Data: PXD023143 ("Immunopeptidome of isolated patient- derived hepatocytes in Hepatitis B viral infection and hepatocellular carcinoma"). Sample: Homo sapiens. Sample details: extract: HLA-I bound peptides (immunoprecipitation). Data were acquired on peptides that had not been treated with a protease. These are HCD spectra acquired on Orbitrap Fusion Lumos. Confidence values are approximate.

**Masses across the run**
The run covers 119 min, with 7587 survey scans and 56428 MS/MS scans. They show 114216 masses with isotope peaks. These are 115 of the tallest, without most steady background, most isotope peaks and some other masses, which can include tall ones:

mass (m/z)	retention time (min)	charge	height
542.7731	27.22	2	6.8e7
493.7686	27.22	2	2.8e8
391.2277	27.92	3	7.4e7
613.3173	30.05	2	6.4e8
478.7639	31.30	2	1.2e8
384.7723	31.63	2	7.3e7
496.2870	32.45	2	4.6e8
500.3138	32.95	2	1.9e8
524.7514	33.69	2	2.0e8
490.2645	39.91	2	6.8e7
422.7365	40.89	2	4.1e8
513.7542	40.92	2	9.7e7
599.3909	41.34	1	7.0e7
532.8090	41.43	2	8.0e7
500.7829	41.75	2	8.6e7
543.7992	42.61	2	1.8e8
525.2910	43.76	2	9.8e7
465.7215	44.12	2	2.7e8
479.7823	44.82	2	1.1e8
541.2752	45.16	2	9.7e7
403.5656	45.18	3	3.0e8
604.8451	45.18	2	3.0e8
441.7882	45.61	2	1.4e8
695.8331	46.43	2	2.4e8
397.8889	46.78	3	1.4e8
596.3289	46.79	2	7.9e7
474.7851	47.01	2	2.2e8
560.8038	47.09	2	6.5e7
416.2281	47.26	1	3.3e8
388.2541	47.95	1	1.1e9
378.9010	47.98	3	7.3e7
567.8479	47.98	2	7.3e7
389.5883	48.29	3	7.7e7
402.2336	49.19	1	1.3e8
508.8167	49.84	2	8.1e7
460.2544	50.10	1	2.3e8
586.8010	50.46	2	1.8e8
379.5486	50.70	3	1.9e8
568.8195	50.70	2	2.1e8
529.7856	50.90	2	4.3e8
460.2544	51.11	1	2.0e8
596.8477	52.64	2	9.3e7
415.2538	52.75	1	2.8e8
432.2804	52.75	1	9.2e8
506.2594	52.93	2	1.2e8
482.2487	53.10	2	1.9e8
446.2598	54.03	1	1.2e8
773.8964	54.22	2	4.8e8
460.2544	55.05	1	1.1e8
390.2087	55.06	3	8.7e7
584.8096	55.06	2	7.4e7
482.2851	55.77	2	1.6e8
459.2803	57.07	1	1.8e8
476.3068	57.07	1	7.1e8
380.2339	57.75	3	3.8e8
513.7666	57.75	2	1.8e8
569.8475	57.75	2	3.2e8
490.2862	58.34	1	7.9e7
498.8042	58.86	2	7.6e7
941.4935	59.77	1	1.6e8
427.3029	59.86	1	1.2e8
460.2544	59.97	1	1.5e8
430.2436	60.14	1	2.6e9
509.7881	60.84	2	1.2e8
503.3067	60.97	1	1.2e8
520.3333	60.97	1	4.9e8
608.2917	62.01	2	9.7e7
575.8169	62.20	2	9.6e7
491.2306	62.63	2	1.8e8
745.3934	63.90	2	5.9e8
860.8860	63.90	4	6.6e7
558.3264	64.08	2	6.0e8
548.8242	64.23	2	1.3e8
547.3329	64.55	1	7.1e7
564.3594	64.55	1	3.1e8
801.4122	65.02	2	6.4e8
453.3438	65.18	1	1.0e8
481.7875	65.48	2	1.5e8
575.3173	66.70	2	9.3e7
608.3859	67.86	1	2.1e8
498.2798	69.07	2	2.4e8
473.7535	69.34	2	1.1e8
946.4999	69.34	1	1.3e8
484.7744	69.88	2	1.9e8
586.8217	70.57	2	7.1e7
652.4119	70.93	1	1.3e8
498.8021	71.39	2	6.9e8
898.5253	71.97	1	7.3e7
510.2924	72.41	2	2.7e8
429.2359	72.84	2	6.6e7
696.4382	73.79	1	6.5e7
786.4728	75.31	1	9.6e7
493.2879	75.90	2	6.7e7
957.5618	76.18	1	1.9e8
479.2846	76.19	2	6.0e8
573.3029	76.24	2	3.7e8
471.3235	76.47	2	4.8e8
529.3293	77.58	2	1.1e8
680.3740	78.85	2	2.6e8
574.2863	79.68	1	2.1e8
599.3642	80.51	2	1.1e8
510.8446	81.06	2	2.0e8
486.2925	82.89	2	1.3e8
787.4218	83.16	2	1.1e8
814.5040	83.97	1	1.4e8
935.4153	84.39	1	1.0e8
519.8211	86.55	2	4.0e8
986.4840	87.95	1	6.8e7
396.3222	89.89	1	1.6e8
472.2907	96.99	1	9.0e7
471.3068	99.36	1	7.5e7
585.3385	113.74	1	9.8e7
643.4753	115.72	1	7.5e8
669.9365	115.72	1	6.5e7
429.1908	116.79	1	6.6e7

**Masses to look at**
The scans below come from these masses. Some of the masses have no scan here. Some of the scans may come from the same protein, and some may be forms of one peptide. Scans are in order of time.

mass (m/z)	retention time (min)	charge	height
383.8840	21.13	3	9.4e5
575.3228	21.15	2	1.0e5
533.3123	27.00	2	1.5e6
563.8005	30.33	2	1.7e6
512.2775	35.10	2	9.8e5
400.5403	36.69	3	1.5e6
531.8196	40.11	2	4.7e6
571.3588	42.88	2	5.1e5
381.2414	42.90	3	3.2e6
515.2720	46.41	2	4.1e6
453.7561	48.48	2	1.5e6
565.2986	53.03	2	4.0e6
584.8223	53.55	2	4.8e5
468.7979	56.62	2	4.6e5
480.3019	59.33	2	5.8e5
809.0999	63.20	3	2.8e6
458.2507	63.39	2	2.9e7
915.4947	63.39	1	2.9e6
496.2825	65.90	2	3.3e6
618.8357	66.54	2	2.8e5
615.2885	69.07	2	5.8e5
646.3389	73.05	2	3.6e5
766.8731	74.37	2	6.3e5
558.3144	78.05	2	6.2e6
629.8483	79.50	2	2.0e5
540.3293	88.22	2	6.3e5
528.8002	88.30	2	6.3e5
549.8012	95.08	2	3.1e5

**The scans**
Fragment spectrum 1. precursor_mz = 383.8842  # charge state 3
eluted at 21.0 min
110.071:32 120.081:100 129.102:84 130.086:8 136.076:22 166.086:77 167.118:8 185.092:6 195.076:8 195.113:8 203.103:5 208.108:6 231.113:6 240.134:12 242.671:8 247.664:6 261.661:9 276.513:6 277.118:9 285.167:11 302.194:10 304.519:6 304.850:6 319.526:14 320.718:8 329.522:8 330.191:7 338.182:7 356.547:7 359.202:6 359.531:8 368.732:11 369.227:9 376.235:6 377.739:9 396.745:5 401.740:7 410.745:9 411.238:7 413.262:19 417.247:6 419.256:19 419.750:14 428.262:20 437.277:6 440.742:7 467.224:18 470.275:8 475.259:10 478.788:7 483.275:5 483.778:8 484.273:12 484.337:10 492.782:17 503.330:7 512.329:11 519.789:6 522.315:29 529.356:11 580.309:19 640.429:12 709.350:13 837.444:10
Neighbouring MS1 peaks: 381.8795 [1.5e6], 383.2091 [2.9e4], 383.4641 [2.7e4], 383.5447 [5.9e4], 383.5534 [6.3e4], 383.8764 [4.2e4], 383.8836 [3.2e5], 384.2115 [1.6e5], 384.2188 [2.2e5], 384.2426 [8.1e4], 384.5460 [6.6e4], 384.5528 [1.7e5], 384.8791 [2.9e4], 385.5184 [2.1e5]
Peak assignments:
166.086,y1 +F
285.167,b2 +RQ
413.262,b3 +K
512.329,b4 +V
640.429,b5 +K
320.718,b5^2
377.739,b6^2 +N
428.262,b7^2 +T
492.782,b8^2 +E
277.118,y2-18
247.664,b4-18^2
368.732,b6-18^2
369.227,b6-17^2
419.256,b7-18^2
419.750,b7-17^2
483.778,b8-18^2
484.273,b8-17^2
484.337,a4
120.081,immonium F
Peptide call: RQKVKNTEF, probability 99%
Protein: Sorting nexin-14 (SNX14, Q9Y5W7)

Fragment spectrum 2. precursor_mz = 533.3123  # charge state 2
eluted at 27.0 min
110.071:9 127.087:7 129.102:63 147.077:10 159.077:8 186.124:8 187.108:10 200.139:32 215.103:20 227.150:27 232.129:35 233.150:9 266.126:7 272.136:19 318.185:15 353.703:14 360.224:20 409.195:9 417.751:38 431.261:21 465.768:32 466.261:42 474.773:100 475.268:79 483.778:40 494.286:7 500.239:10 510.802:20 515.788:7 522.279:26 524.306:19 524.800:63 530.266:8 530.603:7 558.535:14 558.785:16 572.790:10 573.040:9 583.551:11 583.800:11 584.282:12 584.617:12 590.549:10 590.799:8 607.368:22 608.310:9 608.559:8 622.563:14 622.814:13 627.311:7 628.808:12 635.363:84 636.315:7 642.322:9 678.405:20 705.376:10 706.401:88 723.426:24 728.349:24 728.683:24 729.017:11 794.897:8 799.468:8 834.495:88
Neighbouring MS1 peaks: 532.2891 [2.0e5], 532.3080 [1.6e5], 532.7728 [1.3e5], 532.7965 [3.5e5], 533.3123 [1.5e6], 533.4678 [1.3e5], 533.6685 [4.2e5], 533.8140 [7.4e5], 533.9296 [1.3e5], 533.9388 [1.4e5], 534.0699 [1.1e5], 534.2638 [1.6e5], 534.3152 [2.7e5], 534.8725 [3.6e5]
Peak assignments:
232.129,y2 +NV
360.224,y3 +K
431.261,y4 +A
272.136,b2 +RD
409.195,b3 +H
522.279,b4 +L
635.363,b5 +I
318.185,b5^2
706.401,b6 +A
353.703,b6^2
834.495,b7 +K
417.751,b7^2
474.773,b8^2 +N
215.103,y2-17
465.768,b8-18^2
466.261,b8-17^2
494.286,a4
607.368,a5
678.405,a6
524.306,precursor-18^2
524.800,precursor-17^2
200.139,int AK
110.071,immonium H
Peptide call: RDHLIAKNV, probability 99%
Protein: Signal recognition particle receptor subunit alpha (SRPRA, P08240)

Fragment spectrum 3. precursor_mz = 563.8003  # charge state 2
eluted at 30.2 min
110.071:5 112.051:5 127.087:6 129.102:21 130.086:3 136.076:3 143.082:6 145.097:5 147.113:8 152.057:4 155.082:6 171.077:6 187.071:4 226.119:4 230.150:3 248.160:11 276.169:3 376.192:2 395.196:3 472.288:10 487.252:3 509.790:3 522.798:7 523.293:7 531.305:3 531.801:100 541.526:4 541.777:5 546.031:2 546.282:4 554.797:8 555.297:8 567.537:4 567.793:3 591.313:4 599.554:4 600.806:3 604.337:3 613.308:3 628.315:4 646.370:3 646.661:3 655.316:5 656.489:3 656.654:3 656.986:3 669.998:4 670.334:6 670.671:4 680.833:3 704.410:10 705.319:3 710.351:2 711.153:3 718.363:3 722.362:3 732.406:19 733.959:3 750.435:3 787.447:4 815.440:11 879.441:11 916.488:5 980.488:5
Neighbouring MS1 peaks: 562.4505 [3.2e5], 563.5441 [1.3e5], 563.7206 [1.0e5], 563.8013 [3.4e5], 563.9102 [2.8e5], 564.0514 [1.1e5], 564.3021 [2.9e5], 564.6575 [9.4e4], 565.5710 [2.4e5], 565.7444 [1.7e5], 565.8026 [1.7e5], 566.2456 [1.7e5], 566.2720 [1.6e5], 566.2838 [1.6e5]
Peak assignments:
147.113,y1 +K
248.160,y2 +T
395.196,y3 +M[+15.9949]
655.316,y5 +PY
472.288,b4
732.406,b6 +PY
879.441,b7 +M[+15.9949]
980.488,b8 +T
129.102,y1-18
130.086,y1-17
230.150,y2-18
591.313,y5-64
276.169,b5-18^2
815.440,b7-64
916.488,b8-64
704.410,a6
531.801,precursor-64^2
554.797,precursor-18^2
136.076,immonium Y
555.297,precursor-18^2+i
Peptide call: RITTPYM[+15.9949]TK, probability 99%
Protein: DNA-directed RNA polymerases I, II, and III subunit RPABC2 (POLR2F, P61218)

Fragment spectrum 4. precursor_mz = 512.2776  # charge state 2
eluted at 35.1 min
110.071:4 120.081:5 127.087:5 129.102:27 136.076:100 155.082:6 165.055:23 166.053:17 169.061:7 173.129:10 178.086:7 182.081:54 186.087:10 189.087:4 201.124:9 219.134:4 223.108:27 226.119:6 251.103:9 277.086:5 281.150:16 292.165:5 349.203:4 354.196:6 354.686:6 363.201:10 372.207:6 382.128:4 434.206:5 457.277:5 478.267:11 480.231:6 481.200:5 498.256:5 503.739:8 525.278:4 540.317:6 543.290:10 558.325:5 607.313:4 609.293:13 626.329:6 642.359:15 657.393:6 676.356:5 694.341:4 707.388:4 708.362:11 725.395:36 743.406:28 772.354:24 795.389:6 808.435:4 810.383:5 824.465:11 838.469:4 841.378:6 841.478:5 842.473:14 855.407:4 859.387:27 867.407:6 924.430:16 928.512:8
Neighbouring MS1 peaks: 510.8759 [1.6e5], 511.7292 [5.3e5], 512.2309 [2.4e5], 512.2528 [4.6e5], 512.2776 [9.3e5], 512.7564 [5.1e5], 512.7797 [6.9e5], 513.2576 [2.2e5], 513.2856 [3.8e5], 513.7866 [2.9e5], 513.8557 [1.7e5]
Peak assignments:
182.081,y1 +Y
281.150,y2 +V
838.469,y7
186.087,b2 +GQ
543.290,b5 +TKQ
642.359,b6 +V
743.406,b7 +T
372.207,b7^2
842.473,b8 +V
169.061,b2-17
525.278,b5-18
725.395,b7-18
363.201,b7-18^2
824.465,b8-18
173.129,int VT-28
201.124,int VT
457.277,int TKQV
136.076,immonium Y
Peptide call: GQTKQVTVY, probability 99%
Protein: Chromatin-remodeling ATPase INO80 (INO80, Q9ULG1)
Probably mixed in: YSYKVSEM[+15.9949], charge 2, m/z 511.73; its peaks: y1 166.053, b2 251.103, y3 382.128, y4 481.200, y5 609.293, y6 772.354, y7 859.387

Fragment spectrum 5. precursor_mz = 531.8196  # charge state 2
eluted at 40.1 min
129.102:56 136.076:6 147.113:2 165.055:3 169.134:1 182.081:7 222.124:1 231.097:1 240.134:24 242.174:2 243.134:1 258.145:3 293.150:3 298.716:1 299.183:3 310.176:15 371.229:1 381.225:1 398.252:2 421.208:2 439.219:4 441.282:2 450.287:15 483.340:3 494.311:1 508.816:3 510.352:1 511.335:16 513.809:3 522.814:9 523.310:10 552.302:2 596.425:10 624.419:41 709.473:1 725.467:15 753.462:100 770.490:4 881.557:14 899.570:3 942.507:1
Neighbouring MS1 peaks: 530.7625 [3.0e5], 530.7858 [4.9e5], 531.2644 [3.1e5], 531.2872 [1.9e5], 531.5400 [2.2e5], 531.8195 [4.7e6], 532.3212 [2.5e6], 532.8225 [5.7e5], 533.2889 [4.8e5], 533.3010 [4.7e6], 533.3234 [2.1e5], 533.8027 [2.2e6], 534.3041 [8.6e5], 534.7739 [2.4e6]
Peak assignments:
182.081,y1 +Y
310.176,y2 +K
439.219,y3 +E
552.302,y4 +I
299.183,b3 +AAR
398.252,b4 +V
511.335,b5 +I
624.419,b6 +I
753.462,b7 +E
881.557,b8 +K
441.282,b8^2
293.150,y2-17
421.208,y3-18
381.225,b4-17
494.311,b5-17
483.340,a5
596.425,a6
725.467,a7
522.814,precursor-18^2
523.310,precursor-17^2
240.134,int EK-18
243.134,int IE
258.145,int EK
371.229,int IEK
136.076,immonium Y
Peptide call: AARVIIEKY, probability 99%
Protein: Small ribosomal subunit protein eS17 (RPS17, P08708)

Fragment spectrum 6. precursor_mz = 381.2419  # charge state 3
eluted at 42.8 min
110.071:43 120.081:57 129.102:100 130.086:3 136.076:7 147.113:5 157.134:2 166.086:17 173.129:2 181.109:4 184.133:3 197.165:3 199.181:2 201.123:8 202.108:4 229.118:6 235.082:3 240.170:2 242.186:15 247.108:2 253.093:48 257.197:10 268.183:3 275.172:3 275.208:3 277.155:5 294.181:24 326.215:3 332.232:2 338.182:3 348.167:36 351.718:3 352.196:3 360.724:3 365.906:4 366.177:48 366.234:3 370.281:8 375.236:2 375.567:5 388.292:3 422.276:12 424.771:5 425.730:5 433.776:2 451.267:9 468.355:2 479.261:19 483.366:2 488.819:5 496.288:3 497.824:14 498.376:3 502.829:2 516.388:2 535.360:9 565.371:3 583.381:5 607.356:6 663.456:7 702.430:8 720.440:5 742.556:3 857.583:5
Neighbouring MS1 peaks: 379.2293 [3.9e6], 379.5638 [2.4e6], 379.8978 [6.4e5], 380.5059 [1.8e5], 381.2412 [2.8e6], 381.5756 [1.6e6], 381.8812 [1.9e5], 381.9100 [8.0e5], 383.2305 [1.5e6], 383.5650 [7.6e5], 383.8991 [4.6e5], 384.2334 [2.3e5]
Peak assignments:
166.086,y1 +F
294.181,y2 +K
422.276,y3 +K
535.360,y4 +L
268.183,y4^2
663.456,y5 +K
332.232,y5^2
502.829,y8^2 +DLL
253.093,b2 +HD
366.177,b3 +L
479.261,b4 +L
607.356,b5 +K
720.440,b6 +L
360.724,b6^2
424.771,b7^2 +K
488.819,b8^2 +K
277.155,y2-17
235.082,b2-18
348.167,b3-18
702.430,b6-18
351.718,b6-18^2
338.182,a3
451.267,a4
375.236,precursor-18^3
375.567,precursor-17^3
201.123,int DL-28
229.118,int DL
242.186,int LK
257.197,int KK
370.281,int KLK
468.355,int LLKL
483.366,int LKLK
498.376,int KLKK
110.071,immonium H
120.081,immonium F
Peptide call: HDLLKLKKF, probability 99%
Protein: Vacuolar protein sorting-associated protein 4B (VPS4B, O75351)

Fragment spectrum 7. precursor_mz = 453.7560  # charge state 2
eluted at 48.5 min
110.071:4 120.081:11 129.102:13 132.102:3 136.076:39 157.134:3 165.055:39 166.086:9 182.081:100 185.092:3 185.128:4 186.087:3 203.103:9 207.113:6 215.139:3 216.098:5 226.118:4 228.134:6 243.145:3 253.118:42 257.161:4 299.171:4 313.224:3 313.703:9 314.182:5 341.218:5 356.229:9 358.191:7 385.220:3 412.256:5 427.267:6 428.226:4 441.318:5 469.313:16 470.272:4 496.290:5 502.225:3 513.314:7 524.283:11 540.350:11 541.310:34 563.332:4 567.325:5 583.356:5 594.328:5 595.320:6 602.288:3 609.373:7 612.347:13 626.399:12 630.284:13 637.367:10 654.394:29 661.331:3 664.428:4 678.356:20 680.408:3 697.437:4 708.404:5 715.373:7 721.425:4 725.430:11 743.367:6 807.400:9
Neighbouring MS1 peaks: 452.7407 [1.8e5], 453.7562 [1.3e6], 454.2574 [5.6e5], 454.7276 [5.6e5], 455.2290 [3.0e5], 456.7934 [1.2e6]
Peak assignments:
182.081,y1 +Y
253.118,y2 +A
721.425,y7
186.087,b2 +AN
314.182,b3 +K
428.226,b5 +GG
541.310,b6 +L
654.394,b7 +I
725.430,b8 +A
524.283,b6-17
637.367,b7-17
708.404,b8-17
513.314,a6
626.399,a7
697.437,a8
157.134,int IA-28
185.128,int IA
228.134,int GGL
243.145,int NK
341.218,int GGLI
356.229,int KGGL
136.076,immonium Y
Peptide call: ANKGGLIAY, probability 99%
Protein: Inositol polyphosphate 1-phosphatase (INPP1, P49441)

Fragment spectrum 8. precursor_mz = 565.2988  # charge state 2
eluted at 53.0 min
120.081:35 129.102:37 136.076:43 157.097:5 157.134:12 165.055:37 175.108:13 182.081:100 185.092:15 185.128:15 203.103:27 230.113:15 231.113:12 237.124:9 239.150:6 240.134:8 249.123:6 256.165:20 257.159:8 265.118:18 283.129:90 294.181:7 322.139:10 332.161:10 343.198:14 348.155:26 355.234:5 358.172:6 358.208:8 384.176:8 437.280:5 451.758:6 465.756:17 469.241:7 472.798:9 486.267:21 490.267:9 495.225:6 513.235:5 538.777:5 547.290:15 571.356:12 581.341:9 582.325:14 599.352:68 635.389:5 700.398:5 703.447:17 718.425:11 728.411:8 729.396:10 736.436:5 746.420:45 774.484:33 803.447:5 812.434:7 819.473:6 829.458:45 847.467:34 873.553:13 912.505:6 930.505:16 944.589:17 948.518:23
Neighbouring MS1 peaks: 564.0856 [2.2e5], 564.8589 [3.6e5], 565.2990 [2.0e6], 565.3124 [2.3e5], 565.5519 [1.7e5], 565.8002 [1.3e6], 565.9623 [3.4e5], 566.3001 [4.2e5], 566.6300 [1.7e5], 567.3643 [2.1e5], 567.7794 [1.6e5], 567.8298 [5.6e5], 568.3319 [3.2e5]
Peak assignments:
182.081,y1 +Y
283.129,y2 +T
384.176,y3 +T
257.159,b2 +KQ
358.208,b3 +T
486.267,b4 +Q
599.352,b5 +I
746.420,b6 +F
847.467,b7 +T
948.518,b8 +T
265.118,y2-18
513.235,y4-18
239.150,b2-18
240.134,b2-17
469.241,b4-17
581.341,b5-18
582.325,b5-17
728.411,b6-18
729.396,b6-17
829.458,b7-18
930.505,b8-18
465.756,b8-18^2
571.356,a5
718.425,a6
819.473,a7
175.108,int TT-28
185.092,int TT-18
203.103,int TT
230.113,int QT
231.113,int FT-18
249.123,int FT
343.198,int TQI
358.172,int QTQ
490.267,int TQIF
120.081,immonium F
136.076,immonium Y
Peptide call: KQTQIFTTY, probability 99%
Protein: Heat shock 70 kDa protein 1A (HSPA1A, P0DMV8) (or a close relative)
Probably mixed in: ALAVASSLLRK, charge 2, m/z 564.86; its peaks: b2 185.128, b3 256.165, b4 355.234, y6 703.447, y7 774.484, y8 873.553, y9 944.589

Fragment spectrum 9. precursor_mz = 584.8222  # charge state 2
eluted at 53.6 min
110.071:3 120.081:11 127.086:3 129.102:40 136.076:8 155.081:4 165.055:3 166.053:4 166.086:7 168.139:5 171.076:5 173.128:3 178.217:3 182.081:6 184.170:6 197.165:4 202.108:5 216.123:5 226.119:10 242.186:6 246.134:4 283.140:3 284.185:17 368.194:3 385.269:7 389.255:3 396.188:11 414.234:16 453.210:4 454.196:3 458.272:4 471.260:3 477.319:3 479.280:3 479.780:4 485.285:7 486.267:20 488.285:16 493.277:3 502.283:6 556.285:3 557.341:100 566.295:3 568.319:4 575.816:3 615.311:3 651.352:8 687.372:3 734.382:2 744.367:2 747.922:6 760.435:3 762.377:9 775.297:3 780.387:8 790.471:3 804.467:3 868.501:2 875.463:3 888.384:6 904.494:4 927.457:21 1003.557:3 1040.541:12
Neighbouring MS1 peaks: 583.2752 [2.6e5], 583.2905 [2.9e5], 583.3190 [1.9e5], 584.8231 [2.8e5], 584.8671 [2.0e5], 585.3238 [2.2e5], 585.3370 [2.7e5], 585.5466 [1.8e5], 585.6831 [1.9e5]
Peak assignments:
166.086,y1 +F
651.352,y7
780.387,y8 +E
927.457,y9 +F
1040.541,y10 +L
242.186,b2 +KL
389.255,b3 +F
760.435,b7
904.494,b9 +GS
1003.557,b10 +V
502.283,b10^2
762.377,y8-18
615.311,b6-17
493.277,b10-18^2
575.816,precursor-18^2
120.081,immonium F
Peptide call: KLFEGGKGSVF, probability 99%
Protein: Rap1 GTPase-GDP dissociation stimulator 1 (RAP1GDS1, P52306)

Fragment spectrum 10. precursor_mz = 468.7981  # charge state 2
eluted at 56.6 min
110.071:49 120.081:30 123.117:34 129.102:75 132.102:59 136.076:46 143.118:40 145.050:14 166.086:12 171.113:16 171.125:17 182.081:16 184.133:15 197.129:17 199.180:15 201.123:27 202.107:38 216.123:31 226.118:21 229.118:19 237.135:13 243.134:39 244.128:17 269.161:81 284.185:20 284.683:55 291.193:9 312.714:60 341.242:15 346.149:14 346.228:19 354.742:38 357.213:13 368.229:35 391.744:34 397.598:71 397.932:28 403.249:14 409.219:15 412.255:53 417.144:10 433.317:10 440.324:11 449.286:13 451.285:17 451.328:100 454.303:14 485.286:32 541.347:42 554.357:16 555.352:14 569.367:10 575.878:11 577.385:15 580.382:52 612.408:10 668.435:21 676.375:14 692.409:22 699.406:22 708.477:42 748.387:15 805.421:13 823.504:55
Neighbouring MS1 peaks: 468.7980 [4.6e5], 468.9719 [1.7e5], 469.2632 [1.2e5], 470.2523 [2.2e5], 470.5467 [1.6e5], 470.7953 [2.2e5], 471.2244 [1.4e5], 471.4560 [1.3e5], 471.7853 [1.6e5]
Peak assignments:
132.102,y1 +L
269.161,y2 +H
368.229,y3 +V
580.382,y5 +LV
708.477,y6 +K
354.742,y6^2
823.504,y7 +D
412.255,y7^2
229.118,b2 +ID
357.213,b3 +K
569.367,b5 +LV
668.435,b6 +V
403.249,b7^2 +H
449.286,y4-18
346.228,y6-17^2
201.123,a2
440.324,int KLVV
110.071,immonium H
Peptide call: IDKLVVHL, probability 90%
Protein: Nucleolar protein 14 (NOP14, P78316)

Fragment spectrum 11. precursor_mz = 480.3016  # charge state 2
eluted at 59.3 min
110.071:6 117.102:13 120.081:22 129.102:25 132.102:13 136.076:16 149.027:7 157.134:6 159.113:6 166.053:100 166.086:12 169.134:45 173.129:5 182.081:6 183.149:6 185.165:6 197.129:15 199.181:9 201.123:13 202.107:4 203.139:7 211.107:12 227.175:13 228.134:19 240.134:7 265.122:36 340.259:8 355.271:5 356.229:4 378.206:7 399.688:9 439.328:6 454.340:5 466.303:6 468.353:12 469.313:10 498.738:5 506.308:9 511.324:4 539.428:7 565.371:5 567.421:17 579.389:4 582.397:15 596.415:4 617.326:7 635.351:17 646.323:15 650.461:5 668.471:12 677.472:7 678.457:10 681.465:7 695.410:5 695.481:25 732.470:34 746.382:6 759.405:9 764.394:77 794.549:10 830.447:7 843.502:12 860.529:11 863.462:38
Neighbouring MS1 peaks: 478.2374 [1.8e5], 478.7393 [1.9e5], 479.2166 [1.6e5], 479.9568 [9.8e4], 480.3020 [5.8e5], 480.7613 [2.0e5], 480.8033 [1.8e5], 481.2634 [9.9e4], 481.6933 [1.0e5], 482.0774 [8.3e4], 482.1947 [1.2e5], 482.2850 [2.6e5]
Peak assignments:
166.053,y1 +M[+15.9949]
265.122,y2 +V
378.206,y3 +L
732.470,y6 +KLL
860.529,y7 +Q
228.134,b2 +VQ
356.229,b3 +K
469.313,b4 +L
582.397,b5 +L
695.481,b6 +L
794.549,b7 +V
201.123,y2-64
668.471,y6-64
843.502,y7-17
211.107,b2-17
565.371,b5-17
677.472,b6-18
678.457,b6-17
340.259,int LLL
355.271,int KLL
439.328,int LLLV
468.353,int KLLL
Peptide call: VQKLLLVM[+15.9949], probability 99%
Protein: HMG box-containing protein 1 (HBP1, O60381)

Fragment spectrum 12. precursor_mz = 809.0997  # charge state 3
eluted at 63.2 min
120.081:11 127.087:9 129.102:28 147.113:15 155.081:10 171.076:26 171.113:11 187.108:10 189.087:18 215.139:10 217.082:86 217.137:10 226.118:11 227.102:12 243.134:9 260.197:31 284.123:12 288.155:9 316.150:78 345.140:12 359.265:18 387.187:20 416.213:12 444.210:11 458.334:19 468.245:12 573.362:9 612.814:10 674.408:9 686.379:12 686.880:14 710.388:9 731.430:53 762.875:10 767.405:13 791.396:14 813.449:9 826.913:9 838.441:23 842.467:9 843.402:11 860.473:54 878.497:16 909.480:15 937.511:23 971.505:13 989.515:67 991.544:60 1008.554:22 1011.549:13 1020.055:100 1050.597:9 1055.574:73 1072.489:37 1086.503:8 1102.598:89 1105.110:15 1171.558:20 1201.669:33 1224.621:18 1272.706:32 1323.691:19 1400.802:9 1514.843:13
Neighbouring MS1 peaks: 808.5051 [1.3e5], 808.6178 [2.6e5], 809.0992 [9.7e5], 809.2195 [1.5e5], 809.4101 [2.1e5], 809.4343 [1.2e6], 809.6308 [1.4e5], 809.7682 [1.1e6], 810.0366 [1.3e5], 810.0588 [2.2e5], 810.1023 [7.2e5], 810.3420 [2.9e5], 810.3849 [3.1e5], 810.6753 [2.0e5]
Peak assignments:
147.113,y1 +K
260.197,y2 +I
359.265,y3 +V
458.334,y4 +V
573.362,y5 +D
674.408,y6 +T
731.430,y7 +G
860.473,y8 +E
989.515,y9 +E
1102.598,y10 +L
1201.669,y11 +V
1272.706,y12 +A
1400.802,y13 +K
1514.843,y14 +N
878.497,y16^2 +LQ
991.544,y18^2 +PE
1020.055,y19^2 +G
1055.574,y20^2 +A
1105.110,y21^2 +V
217.082,b2 +TD
316.150,b3 +V
387.187,b4 +A
444.210,b5 +G
1224.621,b12
612.814,b12^2
1323.691,b13 +V
129.102,y1-18
842.467,y8-18
971.505,y9-18
813.449,y15-17^2
1011.549,y19-17^2
189.087,a2
288.155,a3
416.213,a5
127.087,int GP-28
155.081,int GP
171.113,int VA
215.139,int EL-28
226.118,int AGP
227.102,int PE
243.134,int EL
284.123,int GPE
468.245,int PELQ
710.388,int PELQNK
Peptide call: TDVAGPELQNKAVLEEGTDVVIK, probability 99%
Protein: Isoleucine--tRNA ligase, mitochondrial (IARS2, Q9NSE4)

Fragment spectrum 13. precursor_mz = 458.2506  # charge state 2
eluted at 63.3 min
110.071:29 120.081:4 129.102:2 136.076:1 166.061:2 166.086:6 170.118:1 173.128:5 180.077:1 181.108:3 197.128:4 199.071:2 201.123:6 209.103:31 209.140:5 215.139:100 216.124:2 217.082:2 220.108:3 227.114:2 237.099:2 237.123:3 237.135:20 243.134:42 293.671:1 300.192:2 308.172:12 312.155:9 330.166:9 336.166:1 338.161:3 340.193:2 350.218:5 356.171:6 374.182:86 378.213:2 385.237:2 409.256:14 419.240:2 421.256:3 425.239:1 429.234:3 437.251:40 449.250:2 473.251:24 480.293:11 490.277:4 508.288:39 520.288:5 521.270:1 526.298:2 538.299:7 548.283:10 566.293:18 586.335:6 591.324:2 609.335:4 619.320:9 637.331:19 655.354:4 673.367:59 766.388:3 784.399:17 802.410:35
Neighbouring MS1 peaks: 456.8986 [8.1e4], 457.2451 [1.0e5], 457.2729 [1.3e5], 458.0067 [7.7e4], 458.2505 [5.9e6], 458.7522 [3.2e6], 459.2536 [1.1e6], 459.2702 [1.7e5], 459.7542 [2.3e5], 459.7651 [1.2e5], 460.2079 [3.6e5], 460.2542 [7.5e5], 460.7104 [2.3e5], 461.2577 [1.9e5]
Peak assignments:
166.086,y1 +F
237.123,y2 +A
374.182,y3 +H
473.251,y4 +V
586.335,y5 +I
293.671,y5^2
673.367,y6 +S
802.410,y7 +E
243.134,b2 +IE
330.166,b3 +S
340.193,b6^2 +IVH
356.171,y3-18
655.354,y6-18
784.399,y7-18
312.155,b3-18
425.239,b4-18
215.139,a2
449.250,precursor-18^2
173.128,int SI-28
181.108,int HA-28
199.071,int ES-18
201.123,int SI
209.103,int HA
209.140,int VH-28
217.082,int ES
237.135,int VH
300.192,int SIV
308.172,int VHA
350.218,int IVH
421.256,int IVHA
429.234,int ESIV
437.251,int SIVH
110.071,immonium H
120.081,immonium F
Peptide call: IESIVHAF, probability 99%
Protein: Peroxisomal membrane protein PEX13 (PEX13, Q92968)

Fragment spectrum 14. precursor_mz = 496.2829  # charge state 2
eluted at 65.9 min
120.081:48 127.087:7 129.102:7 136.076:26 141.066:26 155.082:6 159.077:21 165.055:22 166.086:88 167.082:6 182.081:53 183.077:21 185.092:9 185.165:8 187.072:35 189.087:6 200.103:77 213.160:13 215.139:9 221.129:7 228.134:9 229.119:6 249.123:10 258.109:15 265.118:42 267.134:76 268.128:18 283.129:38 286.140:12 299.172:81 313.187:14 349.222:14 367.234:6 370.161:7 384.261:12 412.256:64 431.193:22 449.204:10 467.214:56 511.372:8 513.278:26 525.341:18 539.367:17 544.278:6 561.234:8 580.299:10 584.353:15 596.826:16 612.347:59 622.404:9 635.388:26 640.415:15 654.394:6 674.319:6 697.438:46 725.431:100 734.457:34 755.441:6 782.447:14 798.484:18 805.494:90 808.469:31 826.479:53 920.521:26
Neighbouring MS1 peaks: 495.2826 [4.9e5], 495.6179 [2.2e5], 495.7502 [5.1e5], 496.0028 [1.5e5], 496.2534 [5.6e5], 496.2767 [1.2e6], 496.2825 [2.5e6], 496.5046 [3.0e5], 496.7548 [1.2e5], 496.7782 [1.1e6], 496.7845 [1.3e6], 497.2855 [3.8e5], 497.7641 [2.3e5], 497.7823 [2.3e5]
Peak assignments:
166.086,y1 +F
267.134,y2 +T
635.388,y5 +RVI
734.457,y6 +V
805.494,y7 +A
920.521,y8 +D
187.072,b2 +AD
258.109,b3 +A
513.278,b5 +VR
612.347,b6 +V
725.431,b7 +I
826.479,b8 +T
249.123,y2-18
808.469,b8-18
159.077,a2
584.353,a6
697.438,a7
798.484,a8
185.165,int VI-28
213.160,int VI
215.139,int IT
286.140,int DAV
120.081,immonium F
Peptide call: ADAVRVITF, probability 99%
Protein: Laminin subunit alpha-2 (LAMA2, P24043)

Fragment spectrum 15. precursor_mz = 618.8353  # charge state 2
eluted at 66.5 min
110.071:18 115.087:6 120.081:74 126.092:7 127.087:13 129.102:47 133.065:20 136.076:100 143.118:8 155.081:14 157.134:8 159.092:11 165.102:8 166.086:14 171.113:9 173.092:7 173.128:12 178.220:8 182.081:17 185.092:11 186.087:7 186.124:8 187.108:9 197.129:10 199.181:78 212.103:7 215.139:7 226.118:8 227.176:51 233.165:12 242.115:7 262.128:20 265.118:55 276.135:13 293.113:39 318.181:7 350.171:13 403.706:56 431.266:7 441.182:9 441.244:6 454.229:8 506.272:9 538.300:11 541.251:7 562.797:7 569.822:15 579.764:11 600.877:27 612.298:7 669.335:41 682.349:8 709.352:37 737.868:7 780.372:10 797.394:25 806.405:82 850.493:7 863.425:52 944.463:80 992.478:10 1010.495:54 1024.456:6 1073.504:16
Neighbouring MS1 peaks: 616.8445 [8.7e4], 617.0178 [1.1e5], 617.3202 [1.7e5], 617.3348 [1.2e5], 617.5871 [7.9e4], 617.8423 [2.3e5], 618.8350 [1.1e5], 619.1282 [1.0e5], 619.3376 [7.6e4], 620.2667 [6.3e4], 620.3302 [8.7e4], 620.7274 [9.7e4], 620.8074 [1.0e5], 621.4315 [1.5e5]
Peak assignments:
182.081,y1 +Y
454.229,y4 +GKS
612.298,y6 +GT
709.352,y7 +P
806.405,y8 +P
403.706,y8^2
863.425,y9 +G
1010.495,y10 +F
227.176,b2 +LL
431.266,b4 +FG
992.478,y10-18
199.181,a2
127.087,int GP-28
155.081,int GP
186.124,int GK
318.181,int LFG
441.244,int PGTGK
538.300,int PPGTGK
120.081,immonium F
136.076,immonium Y
Peptide call: LLFGPPGTGKSY, probability 99%
Protein: Vacuolar protein sorting-associated protein 4B (VPS4B, O75351) (or a close relative)

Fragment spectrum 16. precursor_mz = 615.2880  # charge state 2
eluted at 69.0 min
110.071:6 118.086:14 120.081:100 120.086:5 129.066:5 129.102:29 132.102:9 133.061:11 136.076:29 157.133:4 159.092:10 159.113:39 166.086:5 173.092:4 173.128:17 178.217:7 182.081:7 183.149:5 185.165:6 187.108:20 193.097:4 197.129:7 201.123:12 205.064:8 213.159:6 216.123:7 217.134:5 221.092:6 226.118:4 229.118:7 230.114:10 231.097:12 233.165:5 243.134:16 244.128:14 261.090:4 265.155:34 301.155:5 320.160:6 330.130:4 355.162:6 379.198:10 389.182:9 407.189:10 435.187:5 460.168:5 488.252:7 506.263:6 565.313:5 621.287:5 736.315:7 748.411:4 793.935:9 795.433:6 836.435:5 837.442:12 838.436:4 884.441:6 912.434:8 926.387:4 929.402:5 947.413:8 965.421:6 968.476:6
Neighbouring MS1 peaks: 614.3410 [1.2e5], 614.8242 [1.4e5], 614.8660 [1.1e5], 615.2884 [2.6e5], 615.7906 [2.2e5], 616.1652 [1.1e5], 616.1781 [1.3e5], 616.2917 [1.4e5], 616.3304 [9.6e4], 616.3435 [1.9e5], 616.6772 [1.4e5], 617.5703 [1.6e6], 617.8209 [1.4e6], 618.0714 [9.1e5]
Peak assignments:
118.086,y1 +V
265.155,y2 +F
187.108,b2 +SV
244.128,b3 +G
407.189,b4 +Y
506.263,b5 +V
621.287,b6 +D
736.315,b7 +D
965.421,b9 +TQ
226.118,b3-18
389.182,b4-18
488.252,b5-18
947.413,b9-18
159.113,a2
379.198,a4
193.097,int GY-28
221.092,int GY
230.114,int TQ
320.160,int VGY
330.130,int VDD
435.187,int GYVD
460.168,int DDTQ
120.081,immonium F
136.076,immonium Y
Peptide call: SVGYVDDTQFV, probability 99%
Protein: HLA class I histocompatibility antigen, B alpha chain (HLA-B, P01889) (or a close relative)

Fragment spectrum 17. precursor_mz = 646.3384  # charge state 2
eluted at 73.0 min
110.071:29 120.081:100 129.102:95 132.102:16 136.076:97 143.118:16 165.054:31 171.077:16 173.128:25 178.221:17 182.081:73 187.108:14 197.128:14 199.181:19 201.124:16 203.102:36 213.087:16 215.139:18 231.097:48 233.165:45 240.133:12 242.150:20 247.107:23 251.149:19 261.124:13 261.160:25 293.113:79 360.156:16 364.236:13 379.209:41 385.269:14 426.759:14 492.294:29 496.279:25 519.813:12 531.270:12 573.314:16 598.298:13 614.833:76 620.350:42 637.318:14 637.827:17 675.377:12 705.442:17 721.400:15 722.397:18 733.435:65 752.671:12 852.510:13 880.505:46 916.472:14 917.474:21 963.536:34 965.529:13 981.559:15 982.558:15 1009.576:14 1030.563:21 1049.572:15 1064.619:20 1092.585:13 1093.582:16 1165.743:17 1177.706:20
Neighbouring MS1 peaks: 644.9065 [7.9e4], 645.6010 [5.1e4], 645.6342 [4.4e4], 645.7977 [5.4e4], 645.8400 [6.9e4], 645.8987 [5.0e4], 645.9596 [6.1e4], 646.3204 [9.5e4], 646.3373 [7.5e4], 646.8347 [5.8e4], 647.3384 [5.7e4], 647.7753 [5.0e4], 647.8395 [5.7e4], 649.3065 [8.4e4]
Peak assignments:
182.081,y1 +Y
242.150,b2 +LQ
379.209,b3 +H
492.294,b4 +L
620.350,b5 +Q
733.435,b6 +L
880.505,b7 +F
981.559,b8 +T
293.113,y2-18
963.536,b8-18
1092.585,b9-18
705.442,a6
852.510,a7
637.827,precursor-17^2
203.102,int TE-28
213.087,int TE-18
231.097,int TE
233.165,int LF-28
251.149,int HL
261.160,int LF
110.071,immonium H
120.081,immonium F
136.076,immonium Y
982.558,b8+i
1093.582,b9-18+i
Peptide call: LQHLQLFTEY, probability 99%
Protein: Atlastin-2 (ATL2, Q8NHH9) (or a close relative)

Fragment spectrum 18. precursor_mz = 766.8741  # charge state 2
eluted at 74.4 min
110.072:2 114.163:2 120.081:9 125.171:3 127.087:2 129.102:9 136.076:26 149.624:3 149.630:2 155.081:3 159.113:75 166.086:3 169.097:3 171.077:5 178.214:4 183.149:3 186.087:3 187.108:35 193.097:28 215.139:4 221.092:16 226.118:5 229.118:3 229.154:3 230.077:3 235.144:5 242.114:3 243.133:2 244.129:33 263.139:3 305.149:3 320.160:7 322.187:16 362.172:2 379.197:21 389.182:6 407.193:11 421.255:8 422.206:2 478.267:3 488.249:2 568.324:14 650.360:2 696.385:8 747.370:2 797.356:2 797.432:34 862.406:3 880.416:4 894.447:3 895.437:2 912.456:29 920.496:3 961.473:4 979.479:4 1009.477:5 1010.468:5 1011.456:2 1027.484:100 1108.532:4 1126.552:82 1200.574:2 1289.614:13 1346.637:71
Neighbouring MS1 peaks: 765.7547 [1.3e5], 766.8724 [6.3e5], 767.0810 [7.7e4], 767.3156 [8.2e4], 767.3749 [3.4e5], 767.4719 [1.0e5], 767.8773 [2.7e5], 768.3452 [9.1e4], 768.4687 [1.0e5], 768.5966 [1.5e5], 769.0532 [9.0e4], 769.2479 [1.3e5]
Compared with scan 16, the neutral mass is about 303.17 Da heavier. Shared peaks include that scan's b2, b3 and b4. Moved by the same mass: that scan's y1 to 421.255 (y3 here), y2 to 568.324 (y4 here).
Peak assignments:
166.086,y1 +F
322.187,y2 +R
421.255,y3 +V
568.324,y4 +F
696.385,y5 +Q
797.432,y6 +T
912.456,y7 +D
1027.484,y8 +D
1126.552,y9 +V
1289.614,y10 +Y
1346.637,y11 +G
187.108,b2 +SV
244.129,b3 +G
407.193,b4 +Y
894.447,y7-18
895.437,y7-17
1009.477,y8-18
1108.532,y9-18
169.097,b2-18
226.118,b3-18
389.182,b4-18
488.249,b5-18
159.113,a2
379.197,a4
193.097,int GY-28
221.092,int GY
235.144,int YV-28
263.139,int YV
320.160,int VGY
120.081,immonium F
136.076,immonium Y
Peptide call: SVGYVDDTQFVRF, probability 99%
Protein: HLA class I histocompatibility antigen, B alpha chain (HLA-B, P01889) (or a close relative)

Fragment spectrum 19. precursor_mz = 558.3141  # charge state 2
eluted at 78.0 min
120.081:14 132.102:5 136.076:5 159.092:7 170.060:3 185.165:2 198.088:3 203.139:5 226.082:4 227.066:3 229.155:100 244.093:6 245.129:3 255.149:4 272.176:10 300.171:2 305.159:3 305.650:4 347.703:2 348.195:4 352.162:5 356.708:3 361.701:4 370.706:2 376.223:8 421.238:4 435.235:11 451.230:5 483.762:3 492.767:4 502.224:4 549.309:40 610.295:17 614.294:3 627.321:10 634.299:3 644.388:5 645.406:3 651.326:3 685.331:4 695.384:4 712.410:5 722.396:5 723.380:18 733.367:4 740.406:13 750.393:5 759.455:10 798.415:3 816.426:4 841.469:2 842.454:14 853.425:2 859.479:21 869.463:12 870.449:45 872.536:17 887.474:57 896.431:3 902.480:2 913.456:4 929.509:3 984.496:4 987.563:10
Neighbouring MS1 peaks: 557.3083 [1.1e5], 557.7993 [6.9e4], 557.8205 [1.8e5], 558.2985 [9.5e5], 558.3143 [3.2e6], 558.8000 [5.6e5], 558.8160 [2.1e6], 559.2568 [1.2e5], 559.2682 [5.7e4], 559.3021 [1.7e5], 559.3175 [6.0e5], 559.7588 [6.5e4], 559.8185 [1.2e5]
Peak assignments:
132.102,y1 +L
229.155,y2 +P
376.223,y3 +F
645.406,y5 +RI
759.455,y6 +N
872.536,y7 +L
987.563,y8 +D
244.093,b2 +QD
627.321,b5 +LNR
740.406,b6 +I
370.706,b6^2
887.474,b7 +F
492.767,b8^2 +P
226.082,b2-18
227.066,b2-17
610.295,b5-17
305.159,b5-18^2
305.650,b5-17^2
722.396,b6-18
723.380,b6-17
361.701,b6-18^2
869.463,b7-18
870.449,b7-17
435.235,b7-18^2
483.762,b8-18^2
712.410,a6
859.479,a7
549.309,precursor-18^2
245.129,int FP
120.081,immonium F
Peptide call: QDLNRIFPL, probability 99%
Protein: Serglycin (SRGN, P10124)
Probably mixed in: WLVDHVYAI, charge 2, m/z 558.30; its peaks: y2 203.139, b2 300.171, b5 651.326, b6 750.393, y7 816.426, b7 913.456, y8 929.509, b8 984.496

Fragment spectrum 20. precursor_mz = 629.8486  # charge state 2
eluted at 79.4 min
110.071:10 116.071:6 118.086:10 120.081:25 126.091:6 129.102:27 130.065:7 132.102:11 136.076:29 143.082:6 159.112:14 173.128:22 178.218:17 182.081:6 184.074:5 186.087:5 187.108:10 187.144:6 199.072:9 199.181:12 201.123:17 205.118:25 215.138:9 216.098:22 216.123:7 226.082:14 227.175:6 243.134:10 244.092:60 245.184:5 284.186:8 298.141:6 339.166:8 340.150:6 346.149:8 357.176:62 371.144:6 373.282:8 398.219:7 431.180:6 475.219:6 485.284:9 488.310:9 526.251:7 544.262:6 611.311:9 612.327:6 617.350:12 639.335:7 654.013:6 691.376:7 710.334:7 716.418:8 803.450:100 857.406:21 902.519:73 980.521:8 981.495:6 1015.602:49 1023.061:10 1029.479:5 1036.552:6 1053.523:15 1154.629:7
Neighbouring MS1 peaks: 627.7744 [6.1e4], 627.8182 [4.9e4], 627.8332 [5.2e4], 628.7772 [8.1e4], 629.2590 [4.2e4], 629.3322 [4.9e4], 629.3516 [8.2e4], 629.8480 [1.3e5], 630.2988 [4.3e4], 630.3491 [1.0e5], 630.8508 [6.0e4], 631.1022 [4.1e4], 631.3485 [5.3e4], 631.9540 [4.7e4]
Peak assignments:
373.282,y3 +LLK
488.310,y4 +D
617.350,y5 +E
716.418,y6 +V
803.450,y7 +S
902.519,y8 +V
1015.602,y9 +L
244.092,b2 +NE
357.176,b3 +L
129.102,y1-18
226.082,b2-18
339.166,b3-18
340.150,b3-17
526.251,b5-17
981.495,b9-18
216.098,a2
159.112,int VS-28
187.108,int VS
199.181,int LL-28
215.138,int EL-28
227.175,int LL
243.134,int EL
431.180,int SVED
Peptide call: NELVSVEDLLK, probability 99%
Protein: Mitochondrial fission 1 protein (FIS1, Q9Y3D6)

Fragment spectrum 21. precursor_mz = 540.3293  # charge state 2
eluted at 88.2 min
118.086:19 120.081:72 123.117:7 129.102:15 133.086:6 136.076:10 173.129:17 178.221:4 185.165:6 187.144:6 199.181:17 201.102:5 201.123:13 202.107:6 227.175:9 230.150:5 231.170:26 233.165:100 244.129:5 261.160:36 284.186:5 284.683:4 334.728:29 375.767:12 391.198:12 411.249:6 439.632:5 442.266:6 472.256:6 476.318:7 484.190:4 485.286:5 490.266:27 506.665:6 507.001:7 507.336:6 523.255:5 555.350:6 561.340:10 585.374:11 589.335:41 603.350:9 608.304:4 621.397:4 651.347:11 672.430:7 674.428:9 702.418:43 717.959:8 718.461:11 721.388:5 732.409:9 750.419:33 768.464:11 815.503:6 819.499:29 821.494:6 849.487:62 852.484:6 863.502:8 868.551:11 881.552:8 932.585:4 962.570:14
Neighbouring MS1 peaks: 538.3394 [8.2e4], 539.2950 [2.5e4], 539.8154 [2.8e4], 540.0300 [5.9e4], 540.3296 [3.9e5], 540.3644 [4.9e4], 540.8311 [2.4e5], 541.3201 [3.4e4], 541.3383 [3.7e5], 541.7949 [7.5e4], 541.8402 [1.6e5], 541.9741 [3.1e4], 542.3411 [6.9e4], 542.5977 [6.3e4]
Peak assignments:
118.086,y1 +V
231.170,y2 +I
672.430,y6
819.499,y7 +F
932.585,y8 +L
261.160,b2 +FL
523.255,b4 +FD
651.347,b5 +K
750.419,b6 +V
849.487,b7 +V
962.570,b8 +I
732.409,b6-18
233.165,a2
821.494,a7
244.129,int DK
391.198,int FDK
442.266,int DKVV
490.266,int FDKV
120.081,immonium F
Peptide call: FLFDKVVIV, probability 99%
Protein: Guanine nucleotide exchange factor VAV2 (VAV2, P52735)

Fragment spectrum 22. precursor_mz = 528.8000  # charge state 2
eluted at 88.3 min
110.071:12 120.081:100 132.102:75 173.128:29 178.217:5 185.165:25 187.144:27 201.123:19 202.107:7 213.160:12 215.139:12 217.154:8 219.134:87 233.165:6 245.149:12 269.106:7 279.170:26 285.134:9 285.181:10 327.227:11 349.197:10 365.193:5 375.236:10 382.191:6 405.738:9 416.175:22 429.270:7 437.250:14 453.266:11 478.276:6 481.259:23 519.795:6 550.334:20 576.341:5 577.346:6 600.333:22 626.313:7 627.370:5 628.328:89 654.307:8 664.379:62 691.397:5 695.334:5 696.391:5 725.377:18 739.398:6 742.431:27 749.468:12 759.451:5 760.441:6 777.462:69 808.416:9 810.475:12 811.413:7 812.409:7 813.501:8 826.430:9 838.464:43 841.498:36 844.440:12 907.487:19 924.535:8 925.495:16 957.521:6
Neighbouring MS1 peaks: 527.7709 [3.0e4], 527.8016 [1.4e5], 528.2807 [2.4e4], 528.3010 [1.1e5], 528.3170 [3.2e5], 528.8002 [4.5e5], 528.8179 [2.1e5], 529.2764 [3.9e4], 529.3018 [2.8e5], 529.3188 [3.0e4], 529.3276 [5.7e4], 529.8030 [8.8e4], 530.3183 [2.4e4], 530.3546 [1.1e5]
Peak assignments:
132.102,y1 +L
219.134,y2 +S
429.270,y4 +PL
576.341,y5 +F
844.440,y7 +MH
957.521,y8 +L
213.160,b2 +VL
481.259,b4 +MH
628.328,b5 +F
725.377,b6 +P
838.464,b7 +L
925.495,b8 +S
201.123,y2-18
826.430,y7-18
907.487,b8-18
185.165,a2
453.266,a4
600.333,a5
810.475,a7
519.795,precursor-18^2
269.106,int MH
285.134,int HF
382.191,int LMH
416.175,int MHF
110.071,immonium H
120.081,immonium F
Peptide call: VLMHFPLSL, probability 99%
Protein: Apolipoprotein F (APOF, Q13790)

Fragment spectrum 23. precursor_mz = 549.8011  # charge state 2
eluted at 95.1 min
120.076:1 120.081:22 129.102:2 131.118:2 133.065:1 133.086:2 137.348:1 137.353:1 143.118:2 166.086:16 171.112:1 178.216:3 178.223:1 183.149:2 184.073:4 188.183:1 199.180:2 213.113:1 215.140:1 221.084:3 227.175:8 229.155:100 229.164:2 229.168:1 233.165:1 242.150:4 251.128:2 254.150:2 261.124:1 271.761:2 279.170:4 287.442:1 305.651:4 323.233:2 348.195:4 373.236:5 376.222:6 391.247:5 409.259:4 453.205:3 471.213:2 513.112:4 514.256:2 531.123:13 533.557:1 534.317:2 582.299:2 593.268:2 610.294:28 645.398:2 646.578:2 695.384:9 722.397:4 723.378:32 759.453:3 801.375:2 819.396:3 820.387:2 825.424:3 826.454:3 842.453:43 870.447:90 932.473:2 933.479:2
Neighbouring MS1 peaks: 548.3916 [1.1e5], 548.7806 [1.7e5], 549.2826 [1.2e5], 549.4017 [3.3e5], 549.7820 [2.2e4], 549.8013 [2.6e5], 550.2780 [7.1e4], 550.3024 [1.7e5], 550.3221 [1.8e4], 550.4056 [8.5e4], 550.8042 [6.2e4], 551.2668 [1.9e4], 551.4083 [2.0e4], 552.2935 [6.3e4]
Compared with scan 19, this peptide measures about 17.03 Da lighter. Shared peaks include that scan's y2, y3 and y6. Shifted by that mass: scan 19's b5 to 610.294, b6 to 723.378, b7 to 870.447.
Peak assignments:
229.155,y2 +PL
376.222,y3 +F
759.453,y6 +NRI
610.294,b5
305.651,b5^2
723.378,b6 +I
870.447,b7 +F
593.268,b5-17
582.299,a5
695.384,a6
842.453,a7
120.081,immonium F
Peptide call: [-17.0265]-QDLNRIFPL, probability 99%
Protein: Serglycin (SRGN, P10124)

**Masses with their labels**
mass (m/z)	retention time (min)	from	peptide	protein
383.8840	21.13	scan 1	RQKVKNTEF	SNX14
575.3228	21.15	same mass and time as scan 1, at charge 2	RQKVKNTEF	SNX14
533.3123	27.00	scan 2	RDHLIAKNV	SRPRA
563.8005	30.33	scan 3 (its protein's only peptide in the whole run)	RITTPYM[+15.9949]TK	POLR2F (rests on one peptide)
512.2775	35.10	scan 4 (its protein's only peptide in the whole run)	GQTKQVTVY	INO80 (rests on one peptide)
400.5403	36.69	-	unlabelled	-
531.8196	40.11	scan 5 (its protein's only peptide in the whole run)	AARVIIEKY	RPS17 (rests on one peptide)
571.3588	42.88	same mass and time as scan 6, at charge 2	HDLLKLKKF	VPS4B
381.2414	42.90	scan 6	HDLLKLKKF	VPS4B
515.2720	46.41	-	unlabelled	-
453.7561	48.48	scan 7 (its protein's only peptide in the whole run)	ANKGGLIAY	INPP1 (rests on one peptide)
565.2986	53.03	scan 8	KQTQIFTTY	HSPA1A (or a close relative)
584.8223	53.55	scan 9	KLFEGGKGSVF	RAP1GDS1
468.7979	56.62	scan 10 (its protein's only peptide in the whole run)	IDKLVVHL	NOP14 (rests on one peptide)
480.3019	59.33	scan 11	VQKLLLVM[+15.9949]	HBP1
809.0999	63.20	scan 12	TDVAGPELQNKAVLEEGTDVVIK	IARS2
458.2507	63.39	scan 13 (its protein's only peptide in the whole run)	IESIVHAF	PEX13 (rests on one peptide)
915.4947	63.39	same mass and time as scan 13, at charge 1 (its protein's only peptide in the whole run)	IESIVHAF	PEX13 (rests on one peptide)
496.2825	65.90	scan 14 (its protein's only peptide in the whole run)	ADAVRVITF	LAMA2 (rests on one peptide)
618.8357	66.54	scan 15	LLFGPPGTGKSY	VPS4B (or a close relative)
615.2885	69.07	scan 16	SVGYVDDTQFV	HLA-B (or a close relative)
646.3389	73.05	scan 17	LQHLQLFTEY	ATL2 (or a close relative)
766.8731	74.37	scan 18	SVGYVDDTQFVRF	HLA-B (or a close relative)
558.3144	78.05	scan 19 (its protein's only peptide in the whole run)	QDLNRIFPL	SRGN (rests on one peptide)
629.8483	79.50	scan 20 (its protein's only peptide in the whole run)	NELVSVEDLLK	FIS1 (rests on one peptide)
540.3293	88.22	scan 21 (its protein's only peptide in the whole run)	FLFDKVVIV	VAV2 (rests on one peptide)
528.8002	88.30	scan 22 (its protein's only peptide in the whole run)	VLMHFPLSL	APOF (rests on one peptide)
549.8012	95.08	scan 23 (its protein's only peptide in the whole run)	[-17.0265]-QDLNRIFPL	SRGN (rests on one peptide)

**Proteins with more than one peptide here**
- Scans 6 and 15: 2 peptides of Vacuolar protein sorting-associated protein 4B (VPS4B, O75351). These scans cover residues 171-182 and 428-436 of its 444 residues. 1 of the peptides could also come from a close relative.
- Scans 16 and 18: 2 peptides of HLA class I histocompatibility antigen, B alpha chain (HLA-B, P01889). These scans cover residues 48-60 of its 362 residues. Each could also come from a close relative.